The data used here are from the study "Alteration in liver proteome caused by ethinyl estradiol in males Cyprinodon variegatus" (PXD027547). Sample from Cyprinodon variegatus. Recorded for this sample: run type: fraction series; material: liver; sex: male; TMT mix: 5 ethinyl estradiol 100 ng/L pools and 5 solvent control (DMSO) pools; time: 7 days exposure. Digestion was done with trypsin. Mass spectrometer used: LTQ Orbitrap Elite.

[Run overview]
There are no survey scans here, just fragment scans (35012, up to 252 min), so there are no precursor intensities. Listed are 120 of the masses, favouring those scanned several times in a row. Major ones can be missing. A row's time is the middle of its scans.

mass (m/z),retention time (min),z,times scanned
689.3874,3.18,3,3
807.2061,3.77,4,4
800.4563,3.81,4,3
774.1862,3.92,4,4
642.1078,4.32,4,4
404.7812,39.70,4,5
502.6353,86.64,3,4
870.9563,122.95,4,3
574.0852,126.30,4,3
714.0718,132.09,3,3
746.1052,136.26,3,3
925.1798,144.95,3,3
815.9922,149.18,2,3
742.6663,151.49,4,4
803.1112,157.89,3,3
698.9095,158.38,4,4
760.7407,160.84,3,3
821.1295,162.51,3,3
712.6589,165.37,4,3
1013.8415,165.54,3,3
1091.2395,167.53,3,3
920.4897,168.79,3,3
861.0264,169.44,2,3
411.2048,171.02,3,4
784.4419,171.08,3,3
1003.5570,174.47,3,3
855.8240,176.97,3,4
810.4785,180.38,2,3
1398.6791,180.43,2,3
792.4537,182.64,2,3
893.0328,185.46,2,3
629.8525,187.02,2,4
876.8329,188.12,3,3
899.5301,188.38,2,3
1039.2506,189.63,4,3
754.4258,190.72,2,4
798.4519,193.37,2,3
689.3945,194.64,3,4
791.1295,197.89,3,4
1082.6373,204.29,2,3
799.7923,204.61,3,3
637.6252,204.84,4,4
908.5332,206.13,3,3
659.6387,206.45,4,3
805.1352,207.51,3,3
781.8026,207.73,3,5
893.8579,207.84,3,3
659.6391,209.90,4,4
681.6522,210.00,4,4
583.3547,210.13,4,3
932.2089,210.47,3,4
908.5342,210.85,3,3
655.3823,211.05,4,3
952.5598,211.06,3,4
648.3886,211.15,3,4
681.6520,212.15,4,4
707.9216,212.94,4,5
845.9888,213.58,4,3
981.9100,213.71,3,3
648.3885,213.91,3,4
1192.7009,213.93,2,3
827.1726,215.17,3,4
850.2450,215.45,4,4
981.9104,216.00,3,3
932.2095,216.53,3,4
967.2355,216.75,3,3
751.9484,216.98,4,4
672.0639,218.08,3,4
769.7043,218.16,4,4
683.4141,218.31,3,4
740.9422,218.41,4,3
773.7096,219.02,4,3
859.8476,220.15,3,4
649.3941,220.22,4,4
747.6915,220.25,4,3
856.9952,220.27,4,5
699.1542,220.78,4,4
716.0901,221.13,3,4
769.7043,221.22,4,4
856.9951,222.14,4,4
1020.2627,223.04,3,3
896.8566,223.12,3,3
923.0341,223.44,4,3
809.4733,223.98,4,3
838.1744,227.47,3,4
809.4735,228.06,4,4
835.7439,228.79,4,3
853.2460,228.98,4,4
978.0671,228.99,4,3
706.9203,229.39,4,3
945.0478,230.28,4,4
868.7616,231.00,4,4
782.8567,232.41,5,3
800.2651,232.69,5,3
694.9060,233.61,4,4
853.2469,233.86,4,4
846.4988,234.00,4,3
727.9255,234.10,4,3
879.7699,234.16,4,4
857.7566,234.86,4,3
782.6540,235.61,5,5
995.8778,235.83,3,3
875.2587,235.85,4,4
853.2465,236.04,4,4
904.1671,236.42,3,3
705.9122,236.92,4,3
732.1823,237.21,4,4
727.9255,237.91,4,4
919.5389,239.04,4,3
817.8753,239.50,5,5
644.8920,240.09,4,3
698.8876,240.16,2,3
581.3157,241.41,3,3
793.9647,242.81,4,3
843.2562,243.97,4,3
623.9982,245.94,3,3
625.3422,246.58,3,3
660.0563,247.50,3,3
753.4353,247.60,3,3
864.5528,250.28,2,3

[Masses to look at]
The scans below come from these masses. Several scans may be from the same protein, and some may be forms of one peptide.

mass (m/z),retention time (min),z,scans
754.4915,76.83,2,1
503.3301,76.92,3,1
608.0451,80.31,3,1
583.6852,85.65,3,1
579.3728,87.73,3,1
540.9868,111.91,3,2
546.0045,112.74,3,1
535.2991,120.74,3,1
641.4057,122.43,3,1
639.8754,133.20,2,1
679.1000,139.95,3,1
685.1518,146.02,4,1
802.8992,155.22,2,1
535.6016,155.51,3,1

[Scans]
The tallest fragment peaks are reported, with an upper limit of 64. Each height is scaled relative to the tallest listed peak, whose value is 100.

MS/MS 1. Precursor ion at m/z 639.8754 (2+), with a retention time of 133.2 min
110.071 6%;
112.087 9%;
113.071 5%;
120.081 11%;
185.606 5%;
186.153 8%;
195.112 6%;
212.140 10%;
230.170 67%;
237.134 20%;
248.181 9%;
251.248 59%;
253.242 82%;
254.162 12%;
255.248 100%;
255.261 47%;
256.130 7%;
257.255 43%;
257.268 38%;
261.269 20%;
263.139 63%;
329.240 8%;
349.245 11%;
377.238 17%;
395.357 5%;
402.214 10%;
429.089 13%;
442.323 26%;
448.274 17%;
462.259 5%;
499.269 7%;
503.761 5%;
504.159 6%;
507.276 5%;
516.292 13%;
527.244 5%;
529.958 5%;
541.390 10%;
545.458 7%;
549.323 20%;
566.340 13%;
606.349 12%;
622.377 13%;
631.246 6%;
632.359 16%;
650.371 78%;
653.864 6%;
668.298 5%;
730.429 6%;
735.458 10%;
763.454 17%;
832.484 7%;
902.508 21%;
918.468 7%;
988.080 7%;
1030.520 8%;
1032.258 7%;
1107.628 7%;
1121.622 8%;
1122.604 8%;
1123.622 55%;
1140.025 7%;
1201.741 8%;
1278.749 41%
Proposed peptides:
  [TMT6plex]-FATTIPRPF (firm, 99%)
Protein: Phenylalanine-4-hydroxylase (A0A3Q2D4E9)
Peak labels: 263.139 y2, 516.292 y4, 730.429 y6, 902.508 y8, 377.238 b1, 448.274 b2, 549.323 b3, 650.371 b4, 763.454 b5, 402.214 y3-NH3, 499.269 y4-NH3, 632.359 b4-H2O, 349.245 a1, 622.377 a4, 735.458 a5, 112.087 imm(R-NH3), 120.081 imm(F), 230.170 cleaved tag

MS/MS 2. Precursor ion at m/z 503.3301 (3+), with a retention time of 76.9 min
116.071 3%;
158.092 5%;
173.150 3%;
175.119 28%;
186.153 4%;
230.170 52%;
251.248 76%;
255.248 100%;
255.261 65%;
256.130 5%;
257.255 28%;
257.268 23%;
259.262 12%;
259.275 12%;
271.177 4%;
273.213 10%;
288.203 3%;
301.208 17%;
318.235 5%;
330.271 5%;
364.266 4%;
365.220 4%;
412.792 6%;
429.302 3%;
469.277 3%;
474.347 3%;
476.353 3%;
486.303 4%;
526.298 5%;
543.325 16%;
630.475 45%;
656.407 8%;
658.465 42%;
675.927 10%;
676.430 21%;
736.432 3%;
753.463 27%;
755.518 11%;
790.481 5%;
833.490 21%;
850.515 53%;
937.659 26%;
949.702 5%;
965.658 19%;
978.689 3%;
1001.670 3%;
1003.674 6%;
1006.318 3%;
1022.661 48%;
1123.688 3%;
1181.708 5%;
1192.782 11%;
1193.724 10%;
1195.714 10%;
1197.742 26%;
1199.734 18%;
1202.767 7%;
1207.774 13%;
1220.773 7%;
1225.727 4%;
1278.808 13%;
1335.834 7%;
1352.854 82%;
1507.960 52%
Proposed peptides:
  [TMT6plex]-AK[TMT6plex]PPLGPTLR (firm, 99%)
Protein: Liver carboxylesterase 2-like (A0A3Q2CHP4)
Peak labels: 175.119 y1, 288.203 y2, 486.303 y4, 543.325 y5, 656.407 y6, 753.463 y7, 850.515 y8, 1207.774 y9, 301.208 b1, 658.465 b2, 755.518 b3, 965.658 b5, 1220.773 b8, 158.092 y1-NH3, 271.177 y2-NH3, 469.277 y4-NH3, 526.298 y5-NH3, 736.432 y7-NH3, 833.490 y8-NH3, 1202.767 b8-H2O, 273.213 a1, 630.475 a2, 937.659 a5, 1192.782 a8, 256.130 int. GPT, 365.220 int. PPLG, 230.170 cleaved tag

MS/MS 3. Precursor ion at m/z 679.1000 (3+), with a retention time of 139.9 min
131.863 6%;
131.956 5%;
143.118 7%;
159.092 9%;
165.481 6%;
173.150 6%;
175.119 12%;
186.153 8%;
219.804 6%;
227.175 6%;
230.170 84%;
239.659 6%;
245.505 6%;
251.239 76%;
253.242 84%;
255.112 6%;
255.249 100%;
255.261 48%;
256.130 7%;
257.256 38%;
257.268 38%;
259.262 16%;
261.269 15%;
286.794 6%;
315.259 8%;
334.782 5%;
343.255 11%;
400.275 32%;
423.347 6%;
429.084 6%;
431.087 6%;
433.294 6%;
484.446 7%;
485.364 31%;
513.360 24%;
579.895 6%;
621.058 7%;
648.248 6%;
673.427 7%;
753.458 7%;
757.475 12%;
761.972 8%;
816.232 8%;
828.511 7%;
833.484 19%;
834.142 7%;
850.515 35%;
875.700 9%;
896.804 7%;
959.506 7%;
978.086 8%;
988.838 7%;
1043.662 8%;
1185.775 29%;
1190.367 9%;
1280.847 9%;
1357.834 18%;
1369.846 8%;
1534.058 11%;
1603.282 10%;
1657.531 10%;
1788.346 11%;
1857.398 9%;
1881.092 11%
Compared with scan 2, the neutral mass is about 527.31 Da heavier. Recurring here: that scan's y1, y7 and y8. Shifted by that mass: that scan's b1 to 828.511 (b6 here), b2 to 1185.775 (b7 here).
Proposed peptides:
  [TMT6plex]-LGIPFAK[TMT6plex]PPLGPTLR (firm, 99%)
Protein: Liver carboxylesterase 2-like (A0A3Q2CHP4)
Peak labels: 175.119 y1, 753.458 y7, 850.515 y8, 761.972 y12^2, 343.255 b1, 400.275 b2, 513.360 b3, 757.475 b5, 828.511 b6, 1185.775 b7, 833.484 y8-NH3, 315.259 a1, 485.364 a3, 673.427 prec-NH3^3, 256.130 int. GPT, 230.170 cleaved tag

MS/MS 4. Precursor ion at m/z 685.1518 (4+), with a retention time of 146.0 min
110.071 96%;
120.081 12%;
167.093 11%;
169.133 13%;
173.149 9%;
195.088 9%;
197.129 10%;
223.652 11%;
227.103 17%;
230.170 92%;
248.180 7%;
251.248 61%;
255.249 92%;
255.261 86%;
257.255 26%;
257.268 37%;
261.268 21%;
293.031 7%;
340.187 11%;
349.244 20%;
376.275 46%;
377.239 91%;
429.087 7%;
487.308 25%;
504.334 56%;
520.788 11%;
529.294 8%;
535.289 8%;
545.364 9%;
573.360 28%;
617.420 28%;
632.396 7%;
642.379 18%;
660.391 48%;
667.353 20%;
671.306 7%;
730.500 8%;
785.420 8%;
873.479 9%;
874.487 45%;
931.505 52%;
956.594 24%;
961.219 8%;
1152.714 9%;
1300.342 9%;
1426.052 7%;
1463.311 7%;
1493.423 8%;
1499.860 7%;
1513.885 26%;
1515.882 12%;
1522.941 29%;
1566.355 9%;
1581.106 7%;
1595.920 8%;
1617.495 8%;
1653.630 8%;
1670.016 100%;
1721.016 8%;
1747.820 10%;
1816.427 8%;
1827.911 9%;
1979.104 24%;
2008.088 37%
Proposed peptides:
  [TMT6plex]-FPVSVDGHFLTRPVPELLQK[TMT6plex] (firm, 99%)
Protein: Liver carboxylesterase 2-like (A0A3Q2CHP4)
Peak labels: 376.275 y1, 504.334 y2, 617.420 y3, 730.500 y4, 956.594 y6, 1152.714 y8, 1522.941 y11, 1670.016 y12, 1979.104 y15, 377.239 b1, 573.360 b3, 660.391 b4, 874.487 b6, 931.505 b7, 529.294 b12^3, 2008.088 b16, 487.308 y2-NH3, 642.379 b4-H2O, 349.244 a1, 545.364 a3, 632.396 a4, 167.093 int. GH-CO, 169.133 int. PV-CO, 195.088 int. GH, 197.129 int. PV, 227.103 int. PE, 340.187 int. PEL, 110.071 imm(H), 120.081 imm(F), 230.170 cleaved tag

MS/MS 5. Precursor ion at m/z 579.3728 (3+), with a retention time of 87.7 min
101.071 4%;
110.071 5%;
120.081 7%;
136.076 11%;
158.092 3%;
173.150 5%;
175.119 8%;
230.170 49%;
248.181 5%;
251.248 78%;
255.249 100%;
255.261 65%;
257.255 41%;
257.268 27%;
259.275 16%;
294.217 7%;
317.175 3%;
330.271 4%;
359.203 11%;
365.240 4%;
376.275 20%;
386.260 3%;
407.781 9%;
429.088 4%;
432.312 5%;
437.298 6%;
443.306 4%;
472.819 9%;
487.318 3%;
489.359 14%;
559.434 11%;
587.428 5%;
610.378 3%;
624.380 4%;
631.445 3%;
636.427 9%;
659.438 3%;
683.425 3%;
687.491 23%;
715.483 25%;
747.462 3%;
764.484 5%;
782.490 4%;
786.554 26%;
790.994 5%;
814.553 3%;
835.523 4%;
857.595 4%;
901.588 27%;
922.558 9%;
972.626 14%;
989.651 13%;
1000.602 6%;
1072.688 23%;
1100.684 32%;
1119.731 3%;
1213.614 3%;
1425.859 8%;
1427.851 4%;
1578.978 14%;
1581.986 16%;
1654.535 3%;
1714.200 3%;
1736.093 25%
Proposed peptides:
  [TMT6plex]-K[TMT6plex]QVSAQFLK[TMT6plex] (firm, 99%)
Protein: Liver carboxylesterase 2-like (A0A3Q2CHP4)
Peak labels: 376.275 y1, 489.359 y2, 636.427 y3, 764.484 y4, 835.523 y5, 922.558 y6, 587.428 b1, 294.217 b1^2, 715.483 b2, 814.553 b3, 407.781 b3^2, 901.588 b4, 972.626 b5, 1100.684 b6, 624.380 b7^2, 747.462 y4-NH3, 559.434 a1, 687.491 a2, 786.554 a3, 1072.688 a6, 1736.093 prec, 101.071 imm(Q), 120.081 imm(F), 230.170 cleaved tag

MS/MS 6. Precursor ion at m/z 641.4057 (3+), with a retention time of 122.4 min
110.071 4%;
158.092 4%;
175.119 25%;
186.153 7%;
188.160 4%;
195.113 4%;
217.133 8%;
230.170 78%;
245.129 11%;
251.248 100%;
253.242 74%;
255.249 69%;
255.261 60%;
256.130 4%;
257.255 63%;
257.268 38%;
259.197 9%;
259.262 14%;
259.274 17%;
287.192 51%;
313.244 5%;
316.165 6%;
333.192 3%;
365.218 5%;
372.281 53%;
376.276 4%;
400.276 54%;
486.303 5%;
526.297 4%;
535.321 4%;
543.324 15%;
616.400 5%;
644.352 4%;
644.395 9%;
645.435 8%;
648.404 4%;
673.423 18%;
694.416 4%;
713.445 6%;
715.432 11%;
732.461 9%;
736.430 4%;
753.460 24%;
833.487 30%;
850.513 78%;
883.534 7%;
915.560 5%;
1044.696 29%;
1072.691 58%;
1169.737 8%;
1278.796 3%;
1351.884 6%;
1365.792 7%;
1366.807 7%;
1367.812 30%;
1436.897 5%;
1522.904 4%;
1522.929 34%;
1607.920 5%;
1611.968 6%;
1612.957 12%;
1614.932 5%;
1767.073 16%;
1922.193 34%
Compared with scan 3, this peptide measures about 113.08 Da lighter. Shared peaks include scan 3's y1, y7 and y8. Moved by the same mass: that scan's b2 to 287.192 (b1 here), b3 to 400.276 (b2 here), b5 to 644.395 (b4 here), b6 to 715.432 (b5 here), b7 to 1072.691 (b6 here).
Proposed peptides:
  [TMT6plex]-GIPFAK[TMT6plex]PPLGPTLR (firm, 99%)
Protein: Liver carboxylesterase 2-like (A0A3Q2CHP4)
Peak labels: 175.119 y1, 486.303 y4, 543.324 y5, 753.460 y7, 850.513 y8, 1278.796 y10, 713.445 y11^2, 1522.929 y12, 287.192 b1, 400.276 b2, 644.395 b4, 715.432 b5, 1072.691 b6, 1169.737 b7, 1436.897 b10, 158.092 y1-NH3, 526.297 y5-NH3, 736.430 y7-NH3, 833.487 y8-NH3, 259.197 a1, 372.281 a2, 616.400 a4, 1044.696 a6, 1922.193 prec, 256.130 int. GPT, 316.165 int. PFA, 365.218 int. PPLG, 673.423 int. PFAK[TMT6plex], 230.170 cleaved tag

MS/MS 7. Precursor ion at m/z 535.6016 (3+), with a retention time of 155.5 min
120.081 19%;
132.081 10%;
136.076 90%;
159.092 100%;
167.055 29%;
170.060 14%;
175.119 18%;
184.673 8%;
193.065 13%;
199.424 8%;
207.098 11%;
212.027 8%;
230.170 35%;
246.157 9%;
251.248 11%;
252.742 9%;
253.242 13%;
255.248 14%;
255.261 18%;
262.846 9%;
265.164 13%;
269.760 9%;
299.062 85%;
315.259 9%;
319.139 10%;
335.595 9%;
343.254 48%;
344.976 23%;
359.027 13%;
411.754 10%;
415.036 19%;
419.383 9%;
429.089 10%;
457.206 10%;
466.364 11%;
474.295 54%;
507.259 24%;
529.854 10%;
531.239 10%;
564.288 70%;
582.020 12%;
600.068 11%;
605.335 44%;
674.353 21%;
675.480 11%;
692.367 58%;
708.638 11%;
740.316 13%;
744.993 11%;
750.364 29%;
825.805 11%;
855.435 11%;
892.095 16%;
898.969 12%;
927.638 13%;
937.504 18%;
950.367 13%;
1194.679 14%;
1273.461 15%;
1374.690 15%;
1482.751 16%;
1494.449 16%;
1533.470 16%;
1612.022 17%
Proposed peptides:
  [TMT6plex]-IMMSYWGNFAR (firm, 99%)
Protein: Liver carboxylesterase 2-like (A0A3Q2CHP4)
Peak labels: 175.119 y1, 246.157 y2, 564.288 y5, 750.364 y6, 343.254 b1, 474.295 b2, 605.335 b3, 692.367 b4, 855.435 b5, 674.353 b4-H2O, 315.259 a1, 319.139 int. GNF, 120.081 imm(F), 136.076 imm(Y), 159.092 imm(W), 230.170 cleaved tag

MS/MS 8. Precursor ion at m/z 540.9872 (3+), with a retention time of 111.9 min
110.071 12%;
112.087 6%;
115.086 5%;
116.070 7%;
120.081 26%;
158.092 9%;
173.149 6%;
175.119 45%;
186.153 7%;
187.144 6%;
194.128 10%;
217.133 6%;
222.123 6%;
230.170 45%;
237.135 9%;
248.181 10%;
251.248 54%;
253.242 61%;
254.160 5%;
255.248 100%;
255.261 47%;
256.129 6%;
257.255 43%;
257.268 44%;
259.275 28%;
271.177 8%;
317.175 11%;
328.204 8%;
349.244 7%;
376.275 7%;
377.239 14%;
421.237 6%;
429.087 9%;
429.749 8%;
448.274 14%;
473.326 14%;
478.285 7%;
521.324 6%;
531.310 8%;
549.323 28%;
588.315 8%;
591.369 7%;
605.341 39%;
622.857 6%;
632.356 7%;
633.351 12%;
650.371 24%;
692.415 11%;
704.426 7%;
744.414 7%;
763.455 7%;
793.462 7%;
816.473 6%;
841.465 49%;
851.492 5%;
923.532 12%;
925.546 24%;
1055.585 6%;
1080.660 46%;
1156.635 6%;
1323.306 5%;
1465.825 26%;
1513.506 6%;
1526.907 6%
Against scan 1, this peptide measures about 342.20 Da heavier. Recurring here: scan 1's b1, b2, b3, b4 and b5. Moved by the same mass: scan 1's y2 to 605.341 (y5 here).
Proposed peptides:
  [TMT6plex]-FATTIPRPFSVR (firm, 99%)
Protein: Phenylalanine-4-hydroxylase (A0A3Q2D4E9)
Peak labels: 175.119 y1, 605.341 y5, 429.749 y7^2, 622.857 y11^2, 377.239 b1, 448.274 b2, 549.323 b3, 650.371 b4, 763.455 b5, 158.092 y1-NH3, 588.315 y5-NH3, 744.414 y6-NH3, 841.465 y7-NH3, 421.237 y7-NH3^2, 1156.635 y10-NH3, 531.310 b3-H2O, 632.356 b4-H2O, 349.244 a1, 521.324 a3, 112.087 imm(R-NH3), 120.081 imm(F), 230.170 cleaved tag
Further peaks fit a co-eluting peptide: [TMT6plex]-FTLTTLR (2+), giving 478.285 b2, 591.369 b3, 692.415 b4, 704.426 y6, 793.462 b5

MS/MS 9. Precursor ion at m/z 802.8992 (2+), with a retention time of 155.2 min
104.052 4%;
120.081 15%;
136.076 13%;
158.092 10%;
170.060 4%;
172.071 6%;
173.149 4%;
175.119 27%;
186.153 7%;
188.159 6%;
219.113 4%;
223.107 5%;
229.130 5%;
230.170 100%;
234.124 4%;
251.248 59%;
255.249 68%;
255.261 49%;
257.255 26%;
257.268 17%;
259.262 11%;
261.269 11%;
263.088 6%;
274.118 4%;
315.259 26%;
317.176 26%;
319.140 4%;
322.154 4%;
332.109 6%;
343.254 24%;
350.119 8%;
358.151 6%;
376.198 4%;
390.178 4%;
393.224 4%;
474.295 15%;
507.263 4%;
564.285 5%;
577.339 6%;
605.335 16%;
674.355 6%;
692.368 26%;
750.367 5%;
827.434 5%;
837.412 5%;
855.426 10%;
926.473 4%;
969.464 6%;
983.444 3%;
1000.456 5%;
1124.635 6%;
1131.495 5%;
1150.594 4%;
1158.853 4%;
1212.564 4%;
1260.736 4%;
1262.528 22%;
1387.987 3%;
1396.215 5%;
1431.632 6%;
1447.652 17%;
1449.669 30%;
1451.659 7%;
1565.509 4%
Same neutral mass as scan 7, at another charge and at about the same time. Recurring here: that scan's b1, b2, b3, b4, b5, y1, y5 and y6.
Proposed peptides:
  [TMT6plex]-IMMSYWGNFAR (firm, 99%)
Protein: Liver carboxylesterase 2-like (A0A3Q2CHP4)
Peak labels: 175.119 y1, 393.224 y3, 507.263 y4, 564.285 y5, 750.367 y6, 1000.456 y8, 1131.495 y9, 1262.528 y10, 343.254 b1, 474.295 b2, 605.335 b3, 692.368 b4, 855.426 b5, 1212.564 b8, 158.092 y1-NH3, 229.130 y2-NH3, 376.198 y3-NH3, 983.444 y8-NH3, 674.355 b4-H2O, 837.412 b5-H2O, 315.259 a1, 577.339 a3, 827.434 a5, 319.140 int. GNF, 332.109 int. MMS-H2O, 350.119 int. MMS, 358.151 int. WGN, 390.178 int. GNFA, 104.052 imm(M), 120.081 imm(F), 136.076 imm(Y), 230.170 cleaved tag

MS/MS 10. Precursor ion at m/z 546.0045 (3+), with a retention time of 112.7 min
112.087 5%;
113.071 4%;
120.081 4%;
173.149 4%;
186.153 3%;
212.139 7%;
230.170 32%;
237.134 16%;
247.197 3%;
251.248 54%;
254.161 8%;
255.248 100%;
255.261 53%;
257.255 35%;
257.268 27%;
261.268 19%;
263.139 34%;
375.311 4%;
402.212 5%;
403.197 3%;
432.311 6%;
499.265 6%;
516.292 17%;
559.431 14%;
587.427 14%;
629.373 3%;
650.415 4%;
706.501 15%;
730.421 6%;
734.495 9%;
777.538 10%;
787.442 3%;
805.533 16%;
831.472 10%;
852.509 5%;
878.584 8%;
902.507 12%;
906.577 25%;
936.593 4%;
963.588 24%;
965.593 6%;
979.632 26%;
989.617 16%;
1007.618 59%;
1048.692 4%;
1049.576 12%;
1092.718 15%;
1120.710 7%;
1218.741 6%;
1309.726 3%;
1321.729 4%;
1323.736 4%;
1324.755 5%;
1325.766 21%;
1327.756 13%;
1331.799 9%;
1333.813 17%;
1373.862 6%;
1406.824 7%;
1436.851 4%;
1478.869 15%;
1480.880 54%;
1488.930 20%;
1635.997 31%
Against scan 1, this peptide measures about 357.26 Da heavier. The peaks in common include scan 1's y2, y4, y6 and y8. Shifted by that mass: scan 1's b1 to 734.495 (b2 here), b2 to 805.533 (b3 here), b3 to 906.577 (b4 here), b4 to 1007.618 (b5 here), b5 to 1120.710 (b6 here).
Proposed peptides:
  [TMT6plex]-K[TMT6plex]FATTIPRPF (firm, 99%)
Protein: Phenylalanine-4-hydroxylase (A0A3Q2D4E9)
Peak labels: 263.139 y2, 516.292 y4, 629.373 y5, 730.421 y6, 831.472 y7, 902.507 y8, 1049.576 y9, 587.427 b1, 734.495 b2, 805.533 b3, 906.577 b4, 1007.618 b5, 1120.710 b6, 1373.862 b8, 402.212 y3-NH3, 499.265 y4-NH3, 989.617 b5-H2O, 559.431 a1, 706.501 a2, 777.538 a3, 878.584 a4, 979.632 a5, 1092.718 a6, 1635.997 prec, 112.087 imm(R-NH3), 120.081 imm(F), 230.170 cleaved tag

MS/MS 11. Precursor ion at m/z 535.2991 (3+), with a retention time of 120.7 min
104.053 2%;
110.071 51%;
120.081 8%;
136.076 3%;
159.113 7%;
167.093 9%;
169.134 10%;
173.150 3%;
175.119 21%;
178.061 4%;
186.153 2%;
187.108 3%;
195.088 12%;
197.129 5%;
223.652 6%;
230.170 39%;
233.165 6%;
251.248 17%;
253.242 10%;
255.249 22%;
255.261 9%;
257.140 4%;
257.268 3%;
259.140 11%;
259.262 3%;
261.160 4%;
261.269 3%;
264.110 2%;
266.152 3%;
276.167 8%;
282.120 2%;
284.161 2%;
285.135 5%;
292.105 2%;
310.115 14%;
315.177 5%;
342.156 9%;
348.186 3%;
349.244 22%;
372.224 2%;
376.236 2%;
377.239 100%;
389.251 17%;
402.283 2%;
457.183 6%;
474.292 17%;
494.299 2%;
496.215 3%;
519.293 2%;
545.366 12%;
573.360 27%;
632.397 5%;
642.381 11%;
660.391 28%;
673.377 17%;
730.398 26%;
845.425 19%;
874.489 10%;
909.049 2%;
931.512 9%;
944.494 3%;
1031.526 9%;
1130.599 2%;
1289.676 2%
Compared with scan 4, the neutral mass is about 1133.70 Da lighter. The peaks in common include scan 4's b1, b3, b4, b6 and b7.
Proposed peptides:
  [TMT6plex]-FPVSVDGHFLTR (firm, 99%)
Protein: Liver carboxylesterase 2-like (A0A3Q2CHP4)
Peak labels: 175.119 y1, 276.167 y2, 389.251 y3, 673.377 y5, 730.398 y6, 845.425 y7, 944.494 y8, 1031.526 y9, 1130.599 y10, 377.239 b1, 474.292 b2, 573.360 b3, 660.391 b4, 874.489 b6, 931.512 b7, 259.140 y2-NH3, 372.224 y3-NH3, 519.293 y4-NH3, 642.381 b4-H2O, 349.244 a1, 545.366 a3, 632.397 a4, 159.113 int. VS-CO, 167.093 int. GH-CO, 169.134 int. PV-CO, 187.108 int. VS, 195.088 int. GH, 197.129 int. PV, 233.165 int. FL-CO, 257.140 int. HF-CO, 261.160 int. FL, 266.152 int. PVS-H2O, 284.161 int. PVS, 285.135 int. HF, 310.115 int. DGH, 342.156 int. GHF, 457.183 int. DGHF, 110.071 imm(H), 120.081 imm(F), 230.170 cleaved tag

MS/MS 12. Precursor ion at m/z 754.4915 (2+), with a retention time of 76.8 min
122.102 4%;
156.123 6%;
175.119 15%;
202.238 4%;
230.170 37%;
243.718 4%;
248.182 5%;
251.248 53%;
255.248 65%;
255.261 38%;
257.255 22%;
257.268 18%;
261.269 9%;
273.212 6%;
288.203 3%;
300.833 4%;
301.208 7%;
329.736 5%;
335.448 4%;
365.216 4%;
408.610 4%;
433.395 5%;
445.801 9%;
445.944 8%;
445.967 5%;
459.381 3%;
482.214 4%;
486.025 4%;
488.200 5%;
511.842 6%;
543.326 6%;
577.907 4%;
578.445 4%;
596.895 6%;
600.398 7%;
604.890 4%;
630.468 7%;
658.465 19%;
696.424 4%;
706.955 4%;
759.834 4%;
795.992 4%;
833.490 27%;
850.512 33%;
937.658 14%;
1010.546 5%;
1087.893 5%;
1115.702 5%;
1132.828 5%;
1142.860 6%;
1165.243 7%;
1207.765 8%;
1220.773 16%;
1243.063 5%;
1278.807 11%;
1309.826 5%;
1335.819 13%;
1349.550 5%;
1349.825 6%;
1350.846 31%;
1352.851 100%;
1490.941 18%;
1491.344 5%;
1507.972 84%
The same neutral mass as scan 2, in a different charge state and at about the same time. Recurring here: scan 2's b1, b2, b8, y1, y2, y5, y8 and y9.
Proposed peptides:
  [TMT6plex]-AK[TMT6plex]PPLGPTLR (firm, 99%)
Protein: Liver carboxylesterase 2-like (A0A3Q2CHP4)
Peak labels: 175.119 y1, 288.203 y2, 543.326 y5, 850.512 y8, 1207.765 y9, 301.208 b1, 658.465 b2, 511.842 b6^2, 1220.773 b8, 833.490 y8-NH3, 273.212 a1, 630.468 a2, 1507.972 prec, 230.170 cleaved tag

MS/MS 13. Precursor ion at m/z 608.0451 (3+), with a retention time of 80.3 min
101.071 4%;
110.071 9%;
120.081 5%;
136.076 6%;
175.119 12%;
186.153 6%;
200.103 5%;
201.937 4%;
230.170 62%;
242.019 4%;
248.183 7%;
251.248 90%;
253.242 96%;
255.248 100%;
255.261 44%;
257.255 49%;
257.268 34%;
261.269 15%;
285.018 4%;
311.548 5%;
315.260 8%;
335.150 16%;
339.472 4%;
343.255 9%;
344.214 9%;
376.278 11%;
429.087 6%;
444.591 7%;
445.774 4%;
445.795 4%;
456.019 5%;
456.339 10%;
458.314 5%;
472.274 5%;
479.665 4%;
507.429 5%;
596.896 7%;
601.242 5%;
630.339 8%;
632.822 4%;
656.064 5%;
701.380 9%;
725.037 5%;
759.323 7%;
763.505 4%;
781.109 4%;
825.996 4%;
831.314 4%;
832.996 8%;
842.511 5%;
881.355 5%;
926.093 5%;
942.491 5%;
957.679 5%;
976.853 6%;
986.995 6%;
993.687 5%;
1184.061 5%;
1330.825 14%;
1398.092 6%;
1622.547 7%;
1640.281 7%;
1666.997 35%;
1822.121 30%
Proposed peptides:
  [TMT6plex]-NQASAQFLK[TMT6plex]K[TMT6plex] (fair, 75%)
Protein: Liver carboxylesterase 2-like (A0A3Q2CHP4), if the peptide is right
Peak labels: 376.278 y1, 993.687 y4, 596.896 y6^2, 344.214 b1, 472.274 b2, 630.339 b4, 701.380 b5, 1822.121 prec, 101.071 imm(Q), 120.081 imm(F), 230.170 cleaved tag

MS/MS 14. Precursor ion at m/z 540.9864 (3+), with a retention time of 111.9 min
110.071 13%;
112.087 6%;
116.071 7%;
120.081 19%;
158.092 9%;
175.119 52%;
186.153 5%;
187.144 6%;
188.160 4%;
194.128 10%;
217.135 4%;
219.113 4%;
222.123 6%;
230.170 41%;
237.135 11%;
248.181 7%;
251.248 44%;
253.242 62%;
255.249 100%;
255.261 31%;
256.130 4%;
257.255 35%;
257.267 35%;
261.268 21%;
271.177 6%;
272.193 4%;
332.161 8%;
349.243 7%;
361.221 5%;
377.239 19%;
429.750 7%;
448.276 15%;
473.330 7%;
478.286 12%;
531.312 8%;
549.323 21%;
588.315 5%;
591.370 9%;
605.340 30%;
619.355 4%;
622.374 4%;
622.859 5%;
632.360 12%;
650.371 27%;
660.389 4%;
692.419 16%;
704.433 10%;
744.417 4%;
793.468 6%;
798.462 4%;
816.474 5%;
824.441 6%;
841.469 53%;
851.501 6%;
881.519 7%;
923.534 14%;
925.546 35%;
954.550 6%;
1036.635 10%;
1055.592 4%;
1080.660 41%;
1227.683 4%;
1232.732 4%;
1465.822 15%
Same precursor as scan 8 and at about the same time. The peaks in common include scan 8's b1, b2, b3, b4, y1, y5, y7^2 and y11^2.
Proposed peptides:
  [TMT6plex]-FATTIPRPFSVR (firm, 99%)
Protein: Phenylalanine-4-hydroxylase (A0A3Q2D4E9)
Peak labels: 175.119 y1, 361.221 y3, 605.340 y5, 429.750 y7^2, 622.859 y11^2, 377.239 b1, 448.276 b2, 549.323 b3, 650.371 b4, 158.092 y1-NH3, 588.315 y5-NH3, 744.417 y6-NH3, 841.469 y7-NH3, 954.550 y8-NH3, 1055.592 y9-NH3, 1227.683 y11-NH3, 531.312 b3-H2O, 632.360 b4-H2O, 349.243 a1, 622.374 a4, 332.161 int. PFS, 112.087 imm(R-NH3), 120.081 imm(F), 230.170 cleaved tag
Further peaks fit a co-eluting peptide: [TMT6plex]-FTLTTLR (2+), giving 478.286 b2, 591.370 b3, 692.419 b4, 704.433 y6, 793.468 b5

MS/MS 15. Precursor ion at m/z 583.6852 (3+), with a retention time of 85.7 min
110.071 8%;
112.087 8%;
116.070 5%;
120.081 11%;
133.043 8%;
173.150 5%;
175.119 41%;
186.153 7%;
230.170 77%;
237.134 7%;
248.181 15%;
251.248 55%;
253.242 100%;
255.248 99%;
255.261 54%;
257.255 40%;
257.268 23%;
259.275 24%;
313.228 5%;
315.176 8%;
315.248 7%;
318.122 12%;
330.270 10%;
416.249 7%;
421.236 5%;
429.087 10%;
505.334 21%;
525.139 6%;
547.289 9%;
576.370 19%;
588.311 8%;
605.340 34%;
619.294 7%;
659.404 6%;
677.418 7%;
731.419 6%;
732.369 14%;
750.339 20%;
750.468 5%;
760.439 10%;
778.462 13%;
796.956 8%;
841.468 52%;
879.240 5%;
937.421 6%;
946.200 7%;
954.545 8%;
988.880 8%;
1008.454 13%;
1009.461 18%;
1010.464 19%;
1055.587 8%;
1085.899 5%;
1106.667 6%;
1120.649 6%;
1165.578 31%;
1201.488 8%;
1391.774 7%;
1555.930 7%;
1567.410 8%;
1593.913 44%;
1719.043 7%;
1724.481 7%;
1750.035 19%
Against scan 8, the neutral mass is about 128.09 Da heavier. Shared peaks include that scan's y1 and y5. Shifted by that mass: that scan's b1 to 505.334 (b2 here), b2 to 576.370 (b3 here), b3 to 677.418 (b4 here), b4 to 778.462 (b5 here).
Proposed peptides:
  K[TMT6plex]FATTIPRPFSVR (fair, 70%)
  [TMT6plex]-KFATTIPRPFSVR (speculative, 25%)
Positional isomers that this scan does not fully resolve.
Protein: Phenylalanine-4-hydroxylase (A0A3Q2D4E9)
Peak labels, taking the likeliest candidate: 175.119 y1, 605.340 y5, 1391.774 y12, 505.334 b2, 576.370 b3, 677.418 b4, 778.462 b5, 588.311 y5-NH3, 841.468 y7-NH3, 421.236 y7-NH3^2, 954.545 y8-NH3, 1055.587 y9-NH3, 659.404 b4-H2O, 330.270 a1, 750.468 a5, 112.087 imm(R-NH3), 120.081 imm(F), 230.170 cleaved tag

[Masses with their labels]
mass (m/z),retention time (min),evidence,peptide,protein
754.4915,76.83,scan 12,[TMT6plex]-AK[TMT6plex]PPLGPTLR,Liver carboxylesterase 2-like (A0A3Q2CHP4)
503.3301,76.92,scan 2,[TMT6plex]-AK[TMT6plex]PPLGPTLR,Liver carboxylesterase 2-like (A0A3Q2CHP4)
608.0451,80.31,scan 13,[TMT6plex]-NQASAQFLK[TMT6plex]K[TMT6plex] (uncertain),"Liver carboxylesterase 2-like (A0A3Q2CHP4), if the peptide is right"
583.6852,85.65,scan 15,K[TMT6plex]FATTIPRPFSVR (site uncertain),Phenylalanine-4-hydroxylase (A0A3Q2D4E9)
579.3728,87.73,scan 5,[TMT6plex]-K[TMT6plex]QVSAQFLK[TMT6plex],Liver carboxylesterase 2-like (A0A3Q2CHP4)
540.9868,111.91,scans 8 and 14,[TMT6plex]-FATTIPRPFSVR,Phenylalanine-4-hydroxylase (A0A3Q2D4E9)
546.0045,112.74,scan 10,[TMT6plex]-K[TMT6plex]FATTIPRPF,Phenylalanine-4-hydroxylase (A0A3Q2D4E9)
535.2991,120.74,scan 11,[TMT6plex]-FPVSVDGHFLTR,Liver carboxylesterase 2-like (A0A3Q2CHP4)
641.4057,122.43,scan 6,[TMT6plex]-GIPFAK[TMT6plex]PPLGPTLR,Liver carboxylesterase 2-like (A0A3Q2CHP4)
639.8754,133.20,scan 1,[TMT6plex]-FATTIPRPF,Phenylalanine-4-hydroxylase (A0A3Q2D4E9)
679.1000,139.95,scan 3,[TMT6plex]-LGIPFAK[TMT6plex]PPLGPTLR,Liver carboxylesterase 2-like (A0A3Q2CHP4)
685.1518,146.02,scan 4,[TMT6plex]-FPVSVDGHFLTRPVPELLQK[TMT6plex],Liver carboxylesterase 2-like (A0A3Q2CHP4)
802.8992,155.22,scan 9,[TMT6plex]-IMMSYWGNFAR,Liver carboxylesterase 2-like (A0A3Q2CHP4)
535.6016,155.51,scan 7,[TMT6plex]-IMMSYWGNFAR,Liver carboxylesterase 2-like (A0A3Q2CHP4)

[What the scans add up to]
- Scans 1, 8, 10, 14 and 15: 4 peptides of Phenylalanine-4-hydroxylase (A0A3Q2D4E9). These scans cover residues 426-438 of its 477 residues.
- Scans 2, 3, 4, 5, 6, 7, 9, 11 and 12: 7 peptides of Liver carboxylesterase 2-like (A0A3Q2CHP4). These scans cover residues 56-70, 489-499, 841-860 and 1059-1067 of its 1094 residues. Scan 13 may belong here too.